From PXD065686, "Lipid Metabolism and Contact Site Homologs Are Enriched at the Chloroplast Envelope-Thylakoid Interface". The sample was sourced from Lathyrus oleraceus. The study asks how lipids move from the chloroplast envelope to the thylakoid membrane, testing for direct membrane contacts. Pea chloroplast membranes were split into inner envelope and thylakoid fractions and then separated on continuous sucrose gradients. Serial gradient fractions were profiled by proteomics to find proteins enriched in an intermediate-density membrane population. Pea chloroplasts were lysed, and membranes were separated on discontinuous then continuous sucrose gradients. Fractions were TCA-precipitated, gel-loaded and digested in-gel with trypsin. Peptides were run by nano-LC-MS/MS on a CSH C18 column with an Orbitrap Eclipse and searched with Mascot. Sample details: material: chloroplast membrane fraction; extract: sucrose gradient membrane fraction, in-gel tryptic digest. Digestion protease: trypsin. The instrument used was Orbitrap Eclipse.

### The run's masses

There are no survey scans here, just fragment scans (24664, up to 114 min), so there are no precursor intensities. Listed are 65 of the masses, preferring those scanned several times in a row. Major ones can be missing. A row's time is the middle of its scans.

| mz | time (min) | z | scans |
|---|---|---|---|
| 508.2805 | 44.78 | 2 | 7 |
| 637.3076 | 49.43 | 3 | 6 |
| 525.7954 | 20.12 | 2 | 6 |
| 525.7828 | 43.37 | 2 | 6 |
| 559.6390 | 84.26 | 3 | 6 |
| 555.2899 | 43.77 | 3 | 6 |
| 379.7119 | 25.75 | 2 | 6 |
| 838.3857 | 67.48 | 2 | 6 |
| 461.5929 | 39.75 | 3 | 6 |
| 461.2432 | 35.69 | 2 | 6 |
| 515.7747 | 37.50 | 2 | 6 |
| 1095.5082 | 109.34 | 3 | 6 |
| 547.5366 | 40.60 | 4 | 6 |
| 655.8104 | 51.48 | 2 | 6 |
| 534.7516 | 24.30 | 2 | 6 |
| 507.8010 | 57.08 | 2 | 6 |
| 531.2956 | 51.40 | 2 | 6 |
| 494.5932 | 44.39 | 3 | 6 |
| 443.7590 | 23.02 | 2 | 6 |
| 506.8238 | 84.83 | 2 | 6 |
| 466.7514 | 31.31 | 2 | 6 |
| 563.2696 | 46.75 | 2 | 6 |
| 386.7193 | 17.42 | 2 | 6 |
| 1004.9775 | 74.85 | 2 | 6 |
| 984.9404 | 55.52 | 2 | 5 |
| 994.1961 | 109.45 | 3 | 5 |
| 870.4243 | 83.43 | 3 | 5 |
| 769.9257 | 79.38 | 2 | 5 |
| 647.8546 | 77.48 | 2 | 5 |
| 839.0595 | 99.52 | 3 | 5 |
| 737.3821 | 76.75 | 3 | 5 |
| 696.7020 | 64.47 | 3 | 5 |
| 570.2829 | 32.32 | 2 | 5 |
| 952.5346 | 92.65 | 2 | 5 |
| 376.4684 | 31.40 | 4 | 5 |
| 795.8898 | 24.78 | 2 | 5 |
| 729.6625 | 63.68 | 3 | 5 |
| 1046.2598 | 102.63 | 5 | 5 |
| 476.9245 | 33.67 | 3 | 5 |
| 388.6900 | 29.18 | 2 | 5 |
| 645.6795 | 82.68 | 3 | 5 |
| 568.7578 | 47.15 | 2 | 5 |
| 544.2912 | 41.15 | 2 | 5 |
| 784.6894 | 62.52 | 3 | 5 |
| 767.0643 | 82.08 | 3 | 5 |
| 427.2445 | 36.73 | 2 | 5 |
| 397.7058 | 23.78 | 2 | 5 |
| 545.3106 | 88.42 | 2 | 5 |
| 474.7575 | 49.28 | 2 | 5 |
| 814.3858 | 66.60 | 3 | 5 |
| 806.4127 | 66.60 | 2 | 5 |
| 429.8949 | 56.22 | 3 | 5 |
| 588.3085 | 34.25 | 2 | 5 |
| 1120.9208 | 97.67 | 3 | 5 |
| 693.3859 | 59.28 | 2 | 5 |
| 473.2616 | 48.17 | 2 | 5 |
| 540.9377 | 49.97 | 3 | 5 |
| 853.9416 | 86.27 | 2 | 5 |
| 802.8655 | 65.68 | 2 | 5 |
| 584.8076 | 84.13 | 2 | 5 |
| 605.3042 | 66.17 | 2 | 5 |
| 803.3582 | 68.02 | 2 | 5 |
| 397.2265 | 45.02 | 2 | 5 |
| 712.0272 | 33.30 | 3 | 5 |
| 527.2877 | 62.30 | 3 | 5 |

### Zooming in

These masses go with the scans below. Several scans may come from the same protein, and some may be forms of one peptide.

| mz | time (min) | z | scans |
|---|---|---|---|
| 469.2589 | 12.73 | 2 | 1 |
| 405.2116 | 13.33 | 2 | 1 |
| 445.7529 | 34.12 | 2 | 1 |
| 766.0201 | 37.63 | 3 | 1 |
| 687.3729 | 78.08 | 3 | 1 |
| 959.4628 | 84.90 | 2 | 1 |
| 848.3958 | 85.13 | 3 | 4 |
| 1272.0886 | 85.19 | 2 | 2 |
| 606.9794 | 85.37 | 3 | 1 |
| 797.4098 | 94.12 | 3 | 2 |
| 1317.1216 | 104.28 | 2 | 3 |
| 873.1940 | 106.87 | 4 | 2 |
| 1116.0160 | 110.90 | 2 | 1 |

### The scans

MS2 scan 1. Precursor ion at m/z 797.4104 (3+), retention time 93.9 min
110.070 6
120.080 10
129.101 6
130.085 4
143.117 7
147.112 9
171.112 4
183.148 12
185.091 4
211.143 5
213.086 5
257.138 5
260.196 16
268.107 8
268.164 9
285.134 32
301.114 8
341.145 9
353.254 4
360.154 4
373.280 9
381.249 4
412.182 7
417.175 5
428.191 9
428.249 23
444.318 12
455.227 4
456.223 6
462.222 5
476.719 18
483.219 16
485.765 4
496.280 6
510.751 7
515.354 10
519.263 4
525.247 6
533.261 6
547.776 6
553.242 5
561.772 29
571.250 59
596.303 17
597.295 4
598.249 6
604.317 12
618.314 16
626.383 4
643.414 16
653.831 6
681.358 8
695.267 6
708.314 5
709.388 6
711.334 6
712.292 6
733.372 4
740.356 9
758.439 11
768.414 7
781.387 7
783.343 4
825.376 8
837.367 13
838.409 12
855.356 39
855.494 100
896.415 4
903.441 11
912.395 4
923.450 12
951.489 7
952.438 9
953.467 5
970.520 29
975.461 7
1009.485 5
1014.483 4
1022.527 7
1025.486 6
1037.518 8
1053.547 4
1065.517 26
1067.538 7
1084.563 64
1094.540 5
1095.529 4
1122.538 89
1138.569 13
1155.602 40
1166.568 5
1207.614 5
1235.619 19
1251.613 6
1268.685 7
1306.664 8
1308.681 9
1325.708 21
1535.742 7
Candidate sequences: {"FHPGGPFDPLGLANDPDQAAILK": 0.99}
Source protein: Chlorophyll a-b binding protein, chloroplastic (KIW84_013191, A0A9D5GXR9)
Peak annotations: 855.49 (y8) | 1122.54 (b11) | 1084.56 (y10) | 571.25 (PGGPFD internal) | 1155.60 (y11) | 285.13 (b2) | 561.77 (b11++) | 970.52 (y9) | 1065.52 (b10) | 428.25 (y8++) | 1325.71 (y13) | 1235.62 (b12) | 476.72 (b9++) | 596.30 (PDQAAI internal) | 643.41 (y6) | 618.31 (b12++) | 483.22 (PDQAA internal) | 260.20 (y2) | 837.37 (b8-H2O) | 1138.57 (y11-NH3) | 183.15 (PL-CO internal) | 444.32 (y4) | 758.44 (y7) | 120.08 (imm F) | 515.35 (y5) | 268.16 (PLG internal) | 147.11 (y1) | 740.36 (b7) | 341.15 (PDQ internal) | 952.44 (b9) | 373.28 (y3) | 1308.68 (y13-NH3) | 428.19 (b8++) | 1037.52 (a10) | 1306.66 (b13) | 301.11 (AND internal) | 412.18 (PDQA internal) | 143.12 (LG-CO internal) | 1535.74 (b15) | 1268.69 (y12) | 1067.54 (y10-NH3) | 533.26 (b10++) | 456.22 (PGGPF internal) | 653.83 (b13++) | 129.10 (y1-H2O) | 110.07 (imm H) | 213.09 (DP internal) | 211.14 (PL internal) | 257.14 (a2) | 1094.54 (a11) | 417.18 (GPFD internal) | 485.77 (y9++) | 360.15 (PFD internal) | 626.38 (y6-NH3) | 381.25 (PLGL internal) | 130.09 (y1-NH3) | 1053.55 (y21++) | 171.11 (LG internal) | 185.09 (DP-CO internal)

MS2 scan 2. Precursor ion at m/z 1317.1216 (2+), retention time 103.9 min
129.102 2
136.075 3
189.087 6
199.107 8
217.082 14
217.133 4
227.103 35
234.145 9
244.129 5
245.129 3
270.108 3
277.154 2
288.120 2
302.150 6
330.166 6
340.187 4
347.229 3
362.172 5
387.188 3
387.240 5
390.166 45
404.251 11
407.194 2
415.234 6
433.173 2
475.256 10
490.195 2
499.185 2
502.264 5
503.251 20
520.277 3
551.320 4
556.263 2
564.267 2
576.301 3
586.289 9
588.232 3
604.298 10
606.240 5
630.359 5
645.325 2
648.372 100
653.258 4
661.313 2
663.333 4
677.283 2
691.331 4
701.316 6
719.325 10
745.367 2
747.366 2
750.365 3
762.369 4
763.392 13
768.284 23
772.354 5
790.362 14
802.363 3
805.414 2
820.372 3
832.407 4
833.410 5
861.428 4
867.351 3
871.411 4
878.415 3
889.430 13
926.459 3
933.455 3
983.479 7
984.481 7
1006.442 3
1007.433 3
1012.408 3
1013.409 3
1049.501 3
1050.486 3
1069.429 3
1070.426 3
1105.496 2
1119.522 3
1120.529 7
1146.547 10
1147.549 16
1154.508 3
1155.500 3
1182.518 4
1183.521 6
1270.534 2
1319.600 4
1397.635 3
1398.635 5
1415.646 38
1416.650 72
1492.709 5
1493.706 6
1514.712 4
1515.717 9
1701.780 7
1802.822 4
Candidate sequences: {"SEIPEYLTGEVPGDYGYDPFGLSK": 0.99}
Source protein: Chlorophyll a-b binding protein, chloroplastic (KIW84_013191, A0A9D5GXR9)
Peak annotations: 648.37 (y6) | 390.17 (PEY internal) | 1415.65 (y13) | 503.25 (IPEY internal) | 217.08 (b2) | 763.39 (y7) | 404.25 (y4) | 604.30 (PEYLT internal) | 719.33 (b6) | 1146.55 (y10) | 234.15 (y2) | 984.48 (y9 13C) | 983.48 (y9) | 330.17 (b3) | 302.15 (PFG internal) | 415.23 (PFGL internal) | 189.09 (a2) | 701.32 (b6-H2O) | 502.26 (PFGLS internal) | 630.36 (y6-H2O) | 833.41 (b7 13C) | 832.41 (b7) | 1514.71 (y14) | 691.33 (a6) | 551.32 (y5) | 653.26 (PGDYGY internal) | 340.19 (EIP internal) | 1119.52 (b10) | 136.08 (imm Y) | 270.11 (PGD internal) | 347.23 (y3) | 926.46 (y8) | 1397.64 (y13-H2O) | 933.46 (b8) | 387.19 (TGEV internal) | 499.19 (DYGY internal) | 433.17 (PGDY internal) | 129.10 (y1-H2O) | 556.26 (b5) | 288.12 (TGE internal) | 490.20 (PGDYG internal)

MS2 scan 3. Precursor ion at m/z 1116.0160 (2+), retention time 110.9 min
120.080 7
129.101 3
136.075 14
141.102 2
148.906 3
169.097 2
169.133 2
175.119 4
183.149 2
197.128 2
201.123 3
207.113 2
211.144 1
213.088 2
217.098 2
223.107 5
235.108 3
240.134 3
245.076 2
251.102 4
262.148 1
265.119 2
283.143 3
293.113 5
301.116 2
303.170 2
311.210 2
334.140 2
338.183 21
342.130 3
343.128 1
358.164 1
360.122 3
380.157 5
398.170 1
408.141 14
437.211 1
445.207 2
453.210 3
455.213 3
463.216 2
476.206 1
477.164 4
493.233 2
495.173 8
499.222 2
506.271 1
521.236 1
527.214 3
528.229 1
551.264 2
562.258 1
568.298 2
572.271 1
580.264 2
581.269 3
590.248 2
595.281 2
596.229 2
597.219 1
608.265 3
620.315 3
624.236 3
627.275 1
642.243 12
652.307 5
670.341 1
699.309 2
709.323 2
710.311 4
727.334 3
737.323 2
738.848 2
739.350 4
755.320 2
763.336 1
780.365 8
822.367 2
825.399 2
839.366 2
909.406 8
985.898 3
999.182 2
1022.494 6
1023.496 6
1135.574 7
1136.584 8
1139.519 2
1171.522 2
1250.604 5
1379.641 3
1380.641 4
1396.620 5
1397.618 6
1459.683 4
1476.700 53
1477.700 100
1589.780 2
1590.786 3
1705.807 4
Candidate sequences: {"FSYEDIPEDLLEQAQDYR": 0.99}
Source protein: Elongation factor G, chloroplastic (KIW84_042149, A0A9D4XAI7)
Peak annotations: 1476.70 (y12) | 338.18 (y2) | 408.14 (YED internal) | 136.08 (imm Y) | 642.24 (b5) | 1136.58 (y9 13C) | 780.37 (y6) | 495.17 (SYED internal) | 909.41 (y7) | 120.08 (imm F) | 1135.57 (y9) | 1023.50 (y8 13C) | 1022.49 (y8) | 380.16 (b3-H2O) | 652.31 (y5) | 1250.60 (y10) | 175.12 (y1) | 1380.64 (y11 13C) | 1459.68 (y12-NH3) | 342.13 (PED internal) | 455.21 (EDIP internal) | 624.24 (b5-H2O) | 453.21 (y3) | 727.33 (a6) | 527.21 (b4) | 581.27 (y4) | 1379.64 (y11) | 235.11 (b2) | 737.32 (b6-H2O) | 755.32 (b6) | 217.10 (b2-H2O) | 207.11 (a2) | 738.85 (y12++) | 499.22 (a4) | 568.30 (PEDLL internal) | 1589.78 (y13) | 398.17 (b3) | 763.34 (y6-NH3) | 358.16 (EDI internal)

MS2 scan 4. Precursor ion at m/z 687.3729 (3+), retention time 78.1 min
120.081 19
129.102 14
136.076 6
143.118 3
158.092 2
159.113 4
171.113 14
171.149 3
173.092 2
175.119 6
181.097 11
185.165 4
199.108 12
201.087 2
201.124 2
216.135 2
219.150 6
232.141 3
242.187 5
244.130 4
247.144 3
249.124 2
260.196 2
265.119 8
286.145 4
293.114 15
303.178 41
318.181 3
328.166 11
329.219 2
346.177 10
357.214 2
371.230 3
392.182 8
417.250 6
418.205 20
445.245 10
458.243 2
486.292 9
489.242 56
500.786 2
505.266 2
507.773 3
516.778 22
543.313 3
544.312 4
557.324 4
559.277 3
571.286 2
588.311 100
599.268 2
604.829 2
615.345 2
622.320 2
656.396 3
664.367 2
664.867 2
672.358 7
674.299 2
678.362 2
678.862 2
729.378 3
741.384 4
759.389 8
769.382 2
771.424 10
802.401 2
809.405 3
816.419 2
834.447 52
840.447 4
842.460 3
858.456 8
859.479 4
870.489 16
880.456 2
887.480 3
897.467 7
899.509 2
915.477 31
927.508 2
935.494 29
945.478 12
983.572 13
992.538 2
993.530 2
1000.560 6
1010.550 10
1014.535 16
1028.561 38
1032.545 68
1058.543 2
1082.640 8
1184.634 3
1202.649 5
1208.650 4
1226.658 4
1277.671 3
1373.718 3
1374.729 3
Candidate sequences: {"LKETAESVGLPTFVVADAGR": 0.99}
Source protein: peptidyl-tRNA hydrolase (KIW84_050712, A0A9D5ACT9)
Peak annotations: 588.31 (y6) | 1032.55 (y10) | 489.24 (y5) | 834.45 (y8) | 303.18 (y3) | 1028.56 (b10) | 915.48 (b9) | 935.49 (y9) | 516.78 (y10++) | 418.21 (y4) | 120.08 (imm F) | 1014.54 (y10-H2O) | 171.11 (GL internal) | 199.11 (PT internal) | 328.17 (b6-NH3++) | 181.10 (PT-H2O internal) | 445.25 (PTFV internal) | 1010.55 (b10-H2O) | 346.18 (PTF internal) | 858.46 (b8) | 759.39 (b7) | 897.47 (b9-H2O) | 672.36 (b6) | 175.12 (y1) | 219.15 (FV-CO internal) | 417.25 (FVVA internal) | 242.19 (b2) | 1202.65 (y12) | 1226.66 (b12) | 741.38 (b7-H2O) | 1208.65 (b12-H2O) | 244.13 (SVG internal) | 286.15 (y6-NH3++) | 840.45 (b8-H2O) | 544.31 (PTFVV internal) | 507.77 (y10-H2O++) | 1374.73 (b13 13C) | 1373.72 (b13) | 232.14 (y2) | 247.14 (FV internal) | 371.23 (b3) | 543.31 (b5) | 143.12 (GL-CO internal) | 887.48 (a9) | 1184.63 (y12-H2O) | 458.24 (b9++) | 201.09 (AE internal) | 678.86 (b13-NH3++) | 158.09 (y1-NH3) | 173.09 (TA internal) | 249.12 (TF internal) | 357.21 (SVGL internal) | 571.29 (y6-NH3) | 604.83 (b12-H2O++) | 678.36 (b13-H2O++)

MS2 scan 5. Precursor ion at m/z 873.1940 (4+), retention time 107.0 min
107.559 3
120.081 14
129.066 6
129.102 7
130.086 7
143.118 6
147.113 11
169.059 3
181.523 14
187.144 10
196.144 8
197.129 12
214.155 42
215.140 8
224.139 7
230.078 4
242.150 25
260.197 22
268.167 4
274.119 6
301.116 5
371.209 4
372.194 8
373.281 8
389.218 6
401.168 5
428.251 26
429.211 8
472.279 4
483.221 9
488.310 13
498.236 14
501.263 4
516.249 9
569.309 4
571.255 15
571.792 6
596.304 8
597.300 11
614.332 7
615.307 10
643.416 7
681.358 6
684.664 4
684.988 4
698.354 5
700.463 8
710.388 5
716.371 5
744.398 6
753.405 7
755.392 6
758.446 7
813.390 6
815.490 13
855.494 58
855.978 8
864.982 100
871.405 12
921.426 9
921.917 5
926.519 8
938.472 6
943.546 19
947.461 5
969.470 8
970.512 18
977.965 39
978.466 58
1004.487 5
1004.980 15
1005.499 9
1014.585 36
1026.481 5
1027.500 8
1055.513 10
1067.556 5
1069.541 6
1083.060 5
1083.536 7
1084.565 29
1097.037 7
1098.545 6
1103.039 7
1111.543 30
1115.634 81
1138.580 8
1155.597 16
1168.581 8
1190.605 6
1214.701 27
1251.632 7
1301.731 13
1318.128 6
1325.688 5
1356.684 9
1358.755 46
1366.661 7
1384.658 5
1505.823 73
Against scan 1, the neutral mass is about 1099.54 Da heavier. Shared peaks include that scan's y6, y7, y8, y8++, y9, y10, y11 and y13. Moved by the same mass, divided by the ion's charge: scan 1's b2 to 1384.66 (b12 here), b8++ to 977.97 (b18++ here), b9++ to 1026.48 (b19++ here), b11++ to 1111.54 (b21++ here).
Candidate sequences: {"ITN(+0.98)GLDLEDKFHPGGPFDPLGLANDPDQAAILK": 0.80, "another sequence or form": 0.20}
Source protein: Chlorophyll a-b binding protein, chloroplastic (KIW84_013191, A0A9D5GXR9), if the peptide is right
Peak annotations: 855.49 (y8) | 978.47 (b18++ 13C) | 977.97 (b18++) | 1111.54 (b21++) | 1084.57 (y10) | 428.25 (y8++) | 242.15 (GLA internal) | 260.20 (y2) | 970.51 (y9) | 1155.60 (y11) | 571.26 (PGGPFD internal) | 120.08 (imm F) | 197.13 (b2-H2O) | 147.11 (y1) | 187.14 (y3++) | 615.31 (b6) | 1356.68 (a12) | 483.22 (PDQAA internal) | 1138.58 (y11-NH3) | 373.28 (y3) | 596.30 (PDQAAI internal) | 215.14 (b2) | 1083.54 (b10-NH3) | 1251.63 (b24-H2O++) | 758.45 (y7) | 129.10 (y1-H2O) | 1103.04 (b21-NH3++) | 130.09 (y1-NH3) | 1366.66 (b26++) | 643.42 (y6) | 1318.13 (b25++) | 1384.66 (b12) | 1325.69 (y13) | 1026.48 (b19++) | 401.17 (N(+0.98)GLD internal) | 301.12 (AND internal) | 569.31 (y11-H2O++) | 371.21 (y7-NH3++) | 684.66 (b19+++) | 268.17 (PLG internal)

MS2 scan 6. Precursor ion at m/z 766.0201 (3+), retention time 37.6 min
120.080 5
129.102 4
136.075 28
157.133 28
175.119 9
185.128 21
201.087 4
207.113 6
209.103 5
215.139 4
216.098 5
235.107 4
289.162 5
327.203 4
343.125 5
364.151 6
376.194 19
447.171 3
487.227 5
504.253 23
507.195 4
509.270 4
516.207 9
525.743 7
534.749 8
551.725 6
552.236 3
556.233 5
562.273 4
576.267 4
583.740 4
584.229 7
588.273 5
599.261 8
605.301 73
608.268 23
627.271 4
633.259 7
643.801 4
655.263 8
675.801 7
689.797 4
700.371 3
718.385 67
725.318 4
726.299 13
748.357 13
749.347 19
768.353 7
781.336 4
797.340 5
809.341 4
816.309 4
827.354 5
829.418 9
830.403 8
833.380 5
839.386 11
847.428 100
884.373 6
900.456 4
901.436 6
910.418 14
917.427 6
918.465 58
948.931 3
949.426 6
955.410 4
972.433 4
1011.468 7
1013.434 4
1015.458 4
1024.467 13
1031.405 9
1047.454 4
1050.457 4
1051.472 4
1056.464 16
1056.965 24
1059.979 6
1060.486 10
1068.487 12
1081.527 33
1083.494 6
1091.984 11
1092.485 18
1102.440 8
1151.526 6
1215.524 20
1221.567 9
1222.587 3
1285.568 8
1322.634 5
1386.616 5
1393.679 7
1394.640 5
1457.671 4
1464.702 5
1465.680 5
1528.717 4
Candidate sequences: {"IASQC(+57.02)AHAATGM(+15.99)YAELTQSNR": 0.99}
Source protein: peptidyl-tRNA hydrolase (KIW84_050712, A0A9D5ACT9)
Peak annotations: 847.43 (y7) | 605.30 (y5) | 718.39 (y6) | 918.47 (y8) | 1081.53 (y9) | 136.08 (imm Y) | 157.13 (a2) | 1056.97 (y19++ 13C) | 504.25 (y4) | 608.27 (b12++) | 185.13 (b2) | 1215.52 (b12) | 376.19 (y3) | 1092.49 (y20++ 13C) | 1056.46 (y19++) | 910.42 (b9) | 1024.47 (y19-CH4SO++) | 1068.49 (b11) | 1091.98 (y20++) | 839.39 (b8) | 1060.49 (y20-CH4SO++ 13C) | 829.42 (y7-H2O) | 175.12 (y1) | 830.40 (y7-NH3) | 534.75 (b11++) | 599.26 (b12-H2O++) | 1011.47 (b10) | 1393.68 (y13-CH4SO) | 768.35 (b7) | 525.74 (b11-H2O++) | 1059.98 (y20-CH4SO++) | 364.15 (YAE internal) | 1151.53 (b12-CH4SO) | 207.11 (YA-CO internal) | 901.44 (y8-NH3) | 1322.63 (y12-CH4SO) | 289.16 (y2) | 588.27 (y5-NH3) | 833.38 (y15++) | 1464.70 (y14-CH4SO) | 209.10 (AH internal) | 487.23 (y4-NH3) | 216.10 (SQ internal) | 235.11 (YA internal) | 689.80 (b13++) | 1051.47 (b11-NH3) | 215.14 (LT internal) | 1457.67 (y13) | 900.46 (y8-H2O) | 725.32 (b14++) | 1528.72 (y14) | 201.09 (AE internal) | 1047.45 (y19-H2O++) | 700.37 (y6-H2O)

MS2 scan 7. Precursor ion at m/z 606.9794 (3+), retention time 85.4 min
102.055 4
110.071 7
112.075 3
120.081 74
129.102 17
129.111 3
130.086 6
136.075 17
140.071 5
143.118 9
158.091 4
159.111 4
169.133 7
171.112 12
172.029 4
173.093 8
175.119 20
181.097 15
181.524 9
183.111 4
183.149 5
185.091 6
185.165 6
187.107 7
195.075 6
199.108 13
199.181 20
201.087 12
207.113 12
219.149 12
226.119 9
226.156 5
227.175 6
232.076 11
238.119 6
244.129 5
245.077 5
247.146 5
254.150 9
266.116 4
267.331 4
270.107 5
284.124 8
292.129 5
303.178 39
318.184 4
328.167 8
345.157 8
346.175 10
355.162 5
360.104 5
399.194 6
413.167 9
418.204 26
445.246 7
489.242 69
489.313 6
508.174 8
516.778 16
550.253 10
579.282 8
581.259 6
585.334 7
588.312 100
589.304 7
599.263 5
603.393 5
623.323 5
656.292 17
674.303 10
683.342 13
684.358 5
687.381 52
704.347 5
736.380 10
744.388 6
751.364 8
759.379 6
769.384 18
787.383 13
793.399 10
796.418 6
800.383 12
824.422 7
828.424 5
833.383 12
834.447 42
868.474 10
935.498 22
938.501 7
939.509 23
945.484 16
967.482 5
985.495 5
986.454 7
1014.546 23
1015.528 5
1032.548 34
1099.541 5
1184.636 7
Relative to scan 4, the neutral mass is about 241.18 Da lighter. Shared peaks include scan 4's y3, y4, y5, y6, y8, y9, y10 and y10++. Moved by the same mass: that scan's b9 to 674.30 (b7 here), b10 to 787.38 (b8 here), b12 to 985.50 (b10 here).
Candidate sequences: {"ETAESVGLPTFVVADAGR": 0.99}
Source protein: peptidyl-tRNA hydrolase (KIW84_050712, A0A9D5ACT9)
Peak annotations: 588.31 (y6) | 120.08 (imm F) | 489.24 (y5) | 687.38 (y7) | 834.45 (y8) | 303.18 (y3) | 1032.55 (y10) | 418.20 (y4) | 1014.55 (y10-H2O) | 935.50 (y9) | 175.12 (y1) | 656.29 (b7-H2O) | 516.78 (y10++) | 181.10 (PT-H2O internal) | 787.38 (b8) | 199.11 (PT internal) | 171.11 (GL internal) | 201.09 (AE internal) | 219.15 (FV-CO internal) | 346.18 (PTF internal) | 674.30 (b7) | 413.17 (b4-H2O) | 143.12 (GL-CO internal) | 226.12 (SVG-H2O internal) | 173.09 (TA internal) | 284.12 (b3-H2O) | 328.17 (PTF-H2O internal) | 445.25 (PTFV internal) | 187.11 (SV internal) | 1184.64 (y12-H2O) | 244.13 (SVG internal) | 1015.53 (y10-NH3) | 599.26 (b6-H2O) | 967.48 (b10-H2O) | 247.15 (FV internal) | 985.50 (b10) | 159.11 (SV-CO internal) | 158.09 (y1-NH3) | 102.06 (a1)

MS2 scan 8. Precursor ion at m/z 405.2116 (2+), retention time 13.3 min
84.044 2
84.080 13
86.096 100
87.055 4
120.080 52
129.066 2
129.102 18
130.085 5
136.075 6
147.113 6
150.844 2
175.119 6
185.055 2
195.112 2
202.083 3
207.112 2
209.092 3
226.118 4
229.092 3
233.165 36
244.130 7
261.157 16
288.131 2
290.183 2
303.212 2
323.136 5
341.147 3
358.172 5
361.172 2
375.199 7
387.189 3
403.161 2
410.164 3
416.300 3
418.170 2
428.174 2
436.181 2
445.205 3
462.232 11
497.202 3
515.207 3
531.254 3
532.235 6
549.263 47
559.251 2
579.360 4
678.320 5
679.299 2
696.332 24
Candidate sequences: {"IFSSNNK": 0.99}
Source protein: peptidyl-tRNA hydrolase (KIW84_050712, A0A9D5ACT9)
Peak annotations: 86.10 (imm L/I) | 120.08 (imm F) | 549.26 (b5) | 233.17 (a2) | 696.33 (y6) | 129.10 (y1-H2O) | 261.16 (b2) | 84.08 (imm K-NH3) | 462.23 (y4) | 375.20 (y3) | 244.13 (y2-NH3) | 532.24 (b5-NH3) | 147.11 (y1) | 130.09 (y1-NH3) | 358.17 (y3-NH3) | 678.32 (y6-H2O) | 87.06 (imm N) | 229.09 (NN internal) | 445.21 (y4-NH3) | 202.08 (SN internal) | 531.25 (b5-H2O) | 679.30 (y6-NH3) | 436.18 (FSSN internal)

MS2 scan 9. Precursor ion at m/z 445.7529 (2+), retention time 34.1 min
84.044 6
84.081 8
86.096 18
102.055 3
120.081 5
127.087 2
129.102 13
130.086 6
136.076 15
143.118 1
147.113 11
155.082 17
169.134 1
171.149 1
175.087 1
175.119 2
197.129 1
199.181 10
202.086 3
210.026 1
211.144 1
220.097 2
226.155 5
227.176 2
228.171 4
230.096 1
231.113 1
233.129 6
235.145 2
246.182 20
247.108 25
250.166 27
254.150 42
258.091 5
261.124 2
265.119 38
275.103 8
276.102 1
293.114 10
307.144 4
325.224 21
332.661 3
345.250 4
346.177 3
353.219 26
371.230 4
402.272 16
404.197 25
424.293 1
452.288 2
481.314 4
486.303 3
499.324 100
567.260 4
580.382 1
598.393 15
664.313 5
Candidate sequences: {"EYVPGVVK": 0.99}
Source protein: Elongation factor G, chloroplastic (KIW84_042149, A0A9D4XAI7)
Peak annotations: 499.32 (y5) | 254.15 (VPG internal) | 265.12 (a2) | 250.17 (y5++) | 353.22 (VPGV internal) | 246.18 (y2) | 155.08 (PG internal) | 402.27 (y4) | 598.39 (y6) | 136.08 (imm Y) | 129.10 (y1-H2O) | 147.11 (y1) | 293.11 (b2) | 275.10 (b2-H2O) | 84.08 (imm K-NH3) | 84.04 (imm E-H2O) | 130.09 (y1-NH3) | 345.25 (y3) | 228.17 (y2-H2O) | 102.06 (a1) | 127.09 (PG-CO internal) | 169.13 (VP-CO internal) | 197.13 (VP internal)

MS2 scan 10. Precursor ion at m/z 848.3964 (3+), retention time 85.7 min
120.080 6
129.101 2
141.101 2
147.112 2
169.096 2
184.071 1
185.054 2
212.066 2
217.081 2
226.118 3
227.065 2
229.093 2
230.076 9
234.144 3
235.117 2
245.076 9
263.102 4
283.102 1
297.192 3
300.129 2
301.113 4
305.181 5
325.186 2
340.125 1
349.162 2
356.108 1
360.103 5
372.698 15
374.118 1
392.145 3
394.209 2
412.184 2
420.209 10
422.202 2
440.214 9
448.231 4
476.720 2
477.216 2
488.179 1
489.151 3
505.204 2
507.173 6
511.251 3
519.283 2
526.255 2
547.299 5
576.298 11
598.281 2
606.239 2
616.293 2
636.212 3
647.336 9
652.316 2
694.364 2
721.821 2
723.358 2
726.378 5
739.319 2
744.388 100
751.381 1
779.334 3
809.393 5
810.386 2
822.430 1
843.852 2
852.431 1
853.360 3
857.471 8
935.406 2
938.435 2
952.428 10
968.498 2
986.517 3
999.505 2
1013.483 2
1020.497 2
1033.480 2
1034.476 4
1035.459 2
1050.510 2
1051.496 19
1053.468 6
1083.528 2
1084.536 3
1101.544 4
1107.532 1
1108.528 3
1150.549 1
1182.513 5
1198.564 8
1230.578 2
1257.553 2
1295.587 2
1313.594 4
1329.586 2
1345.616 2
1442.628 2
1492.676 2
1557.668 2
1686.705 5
Candidate sequences: {"NNAGFPHNVVFDEDEIPAGVDASK with an M+1 precursor": 0.90}
Source protein: Plastocyanin, chloroplastic (PETE, P16002)
Peak annotations: 744.39 (y8) | 372.70 (y8++) | 576.30 (y6) | 420.21 (y4) | 647.34 (y7) | 245.08 (DE internal) | 440.21 (PAGVD internal) | 857.47 (y9) | 507.17 (FDED internal) | 120.08 (imm F) | 726.38 (y8-H2O) | 305.18 (y3) | 360.10 (DED internal) | 547.30 (PHNVV internal) | 1101.54 (y11) | 1034.48 (b10-NH3 13C) | 448.23 (PHNV internal) | 263.10 (FD internal) | 226.12 (PAG internal) | 511.25 (PAGVDA internal) | 1084.54 (y11-H2O 13C) | 234.14 (y2) | 392.15 (FDE internal) | 986.52 (y10) | 217.08 (DE-CO internal) | 212.07 (b2-NH3) | 349.16 (PHN internal) | 129.10 (y1-H2O) | 141.10 (PA-CO internal) | 1345.62 (y13) | 169.10 (PA internal) | 325.19 (PAGV internal) | 694.36 (PHNVVF internal) | 235.12 (PH internal) | 1033.48 (b10-NH3) | 229.09 (b2) | 1492.68 (y14) | 1050.51 (b10) | 1083.53 (y11-H2O) | 1295.59 (b12-NH3) | 519.28 (y5) | 1230.58 (y12) | 300.13 (b3) | 227.07 (DE-H2O internal) | 147.11 (y1) | 968.50 (y10-H2O) | 374.12 (EDE internal) | 356.11 (EDE-H2O internal) | 283.10 (b3-NH3) | 340.13 (b4-NH3)

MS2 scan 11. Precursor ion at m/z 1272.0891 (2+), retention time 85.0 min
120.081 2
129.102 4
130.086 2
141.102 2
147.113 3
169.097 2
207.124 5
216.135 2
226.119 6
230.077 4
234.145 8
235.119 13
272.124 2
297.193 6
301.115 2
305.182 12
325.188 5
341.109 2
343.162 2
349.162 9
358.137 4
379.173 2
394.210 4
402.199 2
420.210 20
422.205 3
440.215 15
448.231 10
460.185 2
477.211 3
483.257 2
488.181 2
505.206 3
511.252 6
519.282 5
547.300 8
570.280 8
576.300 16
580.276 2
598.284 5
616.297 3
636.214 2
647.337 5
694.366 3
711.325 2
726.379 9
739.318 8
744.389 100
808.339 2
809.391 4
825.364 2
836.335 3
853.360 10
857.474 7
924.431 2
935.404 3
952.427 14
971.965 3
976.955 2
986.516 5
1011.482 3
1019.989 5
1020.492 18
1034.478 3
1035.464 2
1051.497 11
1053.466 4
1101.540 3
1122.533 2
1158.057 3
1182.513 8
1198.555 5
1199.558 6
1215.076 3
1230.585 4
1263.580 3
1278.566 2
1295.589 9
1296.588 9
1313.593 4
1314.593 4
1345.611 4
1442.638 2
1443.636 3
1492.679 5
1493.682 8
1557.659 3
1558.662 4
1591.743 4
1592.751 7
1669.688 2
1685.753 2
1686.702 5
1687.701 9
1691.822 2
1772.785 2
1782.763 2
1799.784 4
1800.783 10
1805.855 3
Candidate sequences: {"NNAGFPHNVVFDEDEIPAGVDASK with an M+1 precursor": 0.90}
Source protein: Plastocyanin, chloroplastic (PETE, P16002)
Peak annotations: 744.39 (y8) | 420.21 (y4) | 1020.49 (y19++ 13C) | 576.30 (y6) | 440.22 (PAGVD internal) | 235.12 (PH internal) | 305.18 (y3) | 448.23 (PHNV internal) | 1296.59 (b12-NH3 13C) | 1295.59 (b12-NH3) | 349.16 (PHN internal) | 726.38 (y8-H2O) | 234.15 (y2) | 547.30 (PHNVV internal) | 1493.68 (y14 13C) | 857.47 (y9) | 1592.75 (y15 13C) | 226.12 (PAG internal) | 511.25 (PAGVDA internal) | 1198.56 (b23++) | 647.34 (y7) | 207.12 (PH-CO internal) | 986.52 (y10) | 1492.68 (y14) | 1019.99 (y19++) | 325.19 (PAGV internal) | 519.28 (y5) | 1230.59 (y12) | 1591.74 (y15) | 1345.61 (y13) | 129.10 (y1-H2O) | 694.37 (PHNVVF internal) | 147.11 (y1) | 1011.48 (y19-NH3++) | 1101.54 (y11) | 169.10 (PA internal) | 216.14 (y2-H2O) | 141.10 (PA-CO internal) | 402.20 (y4-H2O) | 130.09 (y1-NH3) | 120.08 (imm F) | 343.16 (AGVD internal) | 272.12 (GVD internal)

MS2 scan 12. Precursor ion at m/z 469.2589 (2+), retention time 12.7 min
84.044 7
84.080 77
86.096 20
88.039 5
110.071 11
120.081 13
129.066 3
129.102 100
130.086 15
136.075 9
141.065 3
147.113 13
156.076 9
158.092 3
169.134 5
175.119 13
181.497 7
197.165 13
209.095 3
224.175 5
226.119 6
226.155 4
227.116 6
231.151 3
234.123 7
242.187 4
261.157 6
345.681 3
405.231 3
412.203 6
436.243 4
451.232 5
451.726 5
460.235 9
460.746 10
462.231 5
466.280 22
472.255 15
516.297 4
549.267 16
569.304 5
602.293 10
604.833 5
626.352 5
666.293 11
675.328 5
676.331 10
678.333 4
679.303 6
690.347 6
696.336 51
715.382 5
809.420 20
Relative to scan 8, the neutral mass is about 128.09 Da heavier. Shared peaks include that scan's y1, y4 and y6.
Candidate sequences: {"KIFSSNNK": 0.99}
Source protein: peptidyl-tRNA hydrolase (KIW84_050712, A0A9D5ACT9)
Peak annotations: 129.10 (y1-H2O) | 84.08 (imm K-NH3) | 696.34 (y6) | 86.10 (imm L/I) | 809.42 (y7) | 549.27 (y5) | 130.09 (y1-NH3) | 120.08 (imm F) | 147.11 (y1) | 460.75 (prec-NH3++) | 261.16 (y2) | 679.30 (y6-NH3) | 462.23 (y4) | 224.18 (b2-H2O) | 678.33 (y6-H2O) | 242.19 (b2)

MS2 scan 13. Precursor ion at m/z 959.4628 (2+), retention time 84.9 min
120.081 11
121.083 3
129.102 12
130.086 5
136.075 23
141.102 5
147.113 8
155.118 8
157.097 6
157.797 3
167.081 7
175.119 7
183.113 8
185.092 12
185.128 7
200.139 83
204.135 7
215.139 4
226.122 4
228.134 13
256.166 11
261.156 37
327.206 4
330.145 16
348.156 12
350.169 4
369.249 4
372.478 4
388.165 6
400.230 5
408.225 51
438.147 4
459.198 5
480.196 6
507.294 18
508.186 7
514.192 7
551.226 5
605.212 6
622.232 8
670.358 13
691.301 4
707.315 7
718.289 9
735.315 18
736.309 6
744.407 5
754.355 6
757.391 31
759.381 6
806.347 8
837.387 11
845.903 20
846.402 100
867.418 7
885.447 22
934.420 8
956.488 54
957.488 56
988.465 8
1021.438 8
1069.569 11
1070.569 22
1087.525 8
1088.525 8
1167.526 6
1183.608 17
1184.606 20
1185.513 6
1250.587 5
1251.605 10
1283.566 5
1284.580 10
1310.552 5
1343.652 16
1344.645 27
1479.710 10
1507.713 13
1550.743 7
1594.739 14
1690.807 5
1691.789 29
Candidate sequences: {"NIPSYC(+57.02)NLAQSYVFGGK": 0.99}
Source protein: Embryo defective 2759 (KIW84_041868, A0A9D5ASM4)
Peak annotations: 200.14 (a2) | 957.49 (y9 13C) | 956.49 (y9) | 408.23 (y4) | 261.16 (y3) | 757.39 (y7) | 136.08 (imm Y) | 885.45 (y8) | 1184.61 (y11 13C) | 845.90 (y15++) | 735.32 (b6) | 507.29 (y5) | 1183.61 (y11) | 330.15 (PSY-H2O internal) | 1343.65 (y12) | 228.13 (b2) | 670.36 (y6) | 185.09 (PS internal) | 348.16 (PSY internal) | 129.10 (y1-H2O) | 120.08 (imm F) | 1069.57 (y10) | 837.39 (y15-NH3++) | 718.29 (b6-NH3) | 147.11 (y1) | 622.23 (PSYC(+57.02)N internal) | 204.14 (y2) | 508.19 (PSYC(+57.02) internal) | 167.08 (PS-H2O internal) | 157.10 (PS-CO internal) | 388.17 (C(+57.02)NL internal) | 130.09 (y1-NH3) | 1690.81 (y15) | 551.23 (YC(+57.02)NL internal) | 350.17 (SYV internal) | 438.15 (YC(+57.02)N internal) | 121.08 (imm F 13C)
Likely also present: LAALADLYVNDAFGTAHR [z=2] - 175.12 (y1) | 185.13 (b2) | 256.17 (b3) | 369.25 (b4) | 988.47 (y9) | 1087.53 (y10) | 1250.59 (y11)

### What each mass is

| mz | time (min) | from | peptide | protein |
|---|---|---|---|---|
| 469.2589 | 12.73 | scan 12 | KIFSSNNK | peptidyl-tRNA hydrolase (A0A9D5ACT9) |
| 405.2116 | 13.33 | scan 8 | IFSSNNK | peptidyl-tRNA hydrolase (A0A9D5ACT9) |
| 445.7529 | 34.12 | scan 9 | EYVPGVVK | Elongation factor G, chloroplastic (A0A9D4XAI7) |
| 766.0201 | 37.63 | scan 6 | IASQC(+57.02)AHAATGM(+15.99)YAELTQSNR | peptidyl-tRNA hydrolase (A0A9D5ACT9) |
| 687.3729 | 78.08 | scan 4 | LKETAESVGLPTFVVADAGR | peptidyl-tRNA hydrolase (A0A9D5ACT9) |
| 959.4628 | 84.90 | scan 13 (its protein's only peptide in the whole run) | NIPSYC(+57.02)NLAQSYVFGGK | Embryo defective 2759 (A0A9D5ASM4) (rests on one peptide) |
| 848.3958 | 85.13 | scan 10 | NNAGFPHNVVFDEDEIPAGVDASK with an M+1 precursor | PETE |
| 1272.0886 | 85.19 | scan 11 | NNAGFPHNVVFDEDEIPAGVDASK with an M+1 precursor | PETE |
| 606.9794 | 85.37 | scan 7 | ETAESVGLPTFVVADAGR | peptidyl-tRNA hydrolase (A0A9D5ACT9) |
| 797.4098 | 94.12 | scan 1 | FHPGGPFDPLGLANDPDQAAILK | Chlorophyll a-b binding protein, chloroplastic (A0A9D5GXR9) |
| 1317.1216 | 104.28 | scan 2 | SEIPEYLTGEVPGDYGYDPFGLSK | Chlorophyll a-b binding protein, chloroplastic (A0A9D5GXR9) |
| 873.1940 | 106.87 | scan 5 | ITN(+0.98)GLDLEDKFHPGGPFDPLGLANDPDQAAILK (uncertain) | Chlorophyll a-b binding protein, chloroplastic (A0A9D5GXR9), if the peptide is right |
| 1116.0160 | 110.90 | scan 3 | FSYEDIPEDLLEQAQDYR | Elongation factor G, chloroplastic (A0A9D4XAI7) |

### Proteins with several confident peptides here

- Scans 1 and 2: 2 peptides of Chlorophyll a-b binding protein, chloroplastic (KIW84_013191, A0A9D5GXR9). These scans cover residues 87-110 and 208-230 of its 288 residues. Scan 5 may belong here too.
- Scans 3 and 9: 2 peptides of Elongation factor G, chloroplastic (KIW84_042149, A0A9D4XAI7). These scans cover residues 277-294 and 619-626 of its 779 residues.
- Scans 4, 6, 7, 8 and 12: 5 peptides of peptidyl-tRNA hydrolase (KIW84_050712, A0A9D5ACT9). These scans cover residues 53-60, 92-112 and 139-158 of its 234 residues.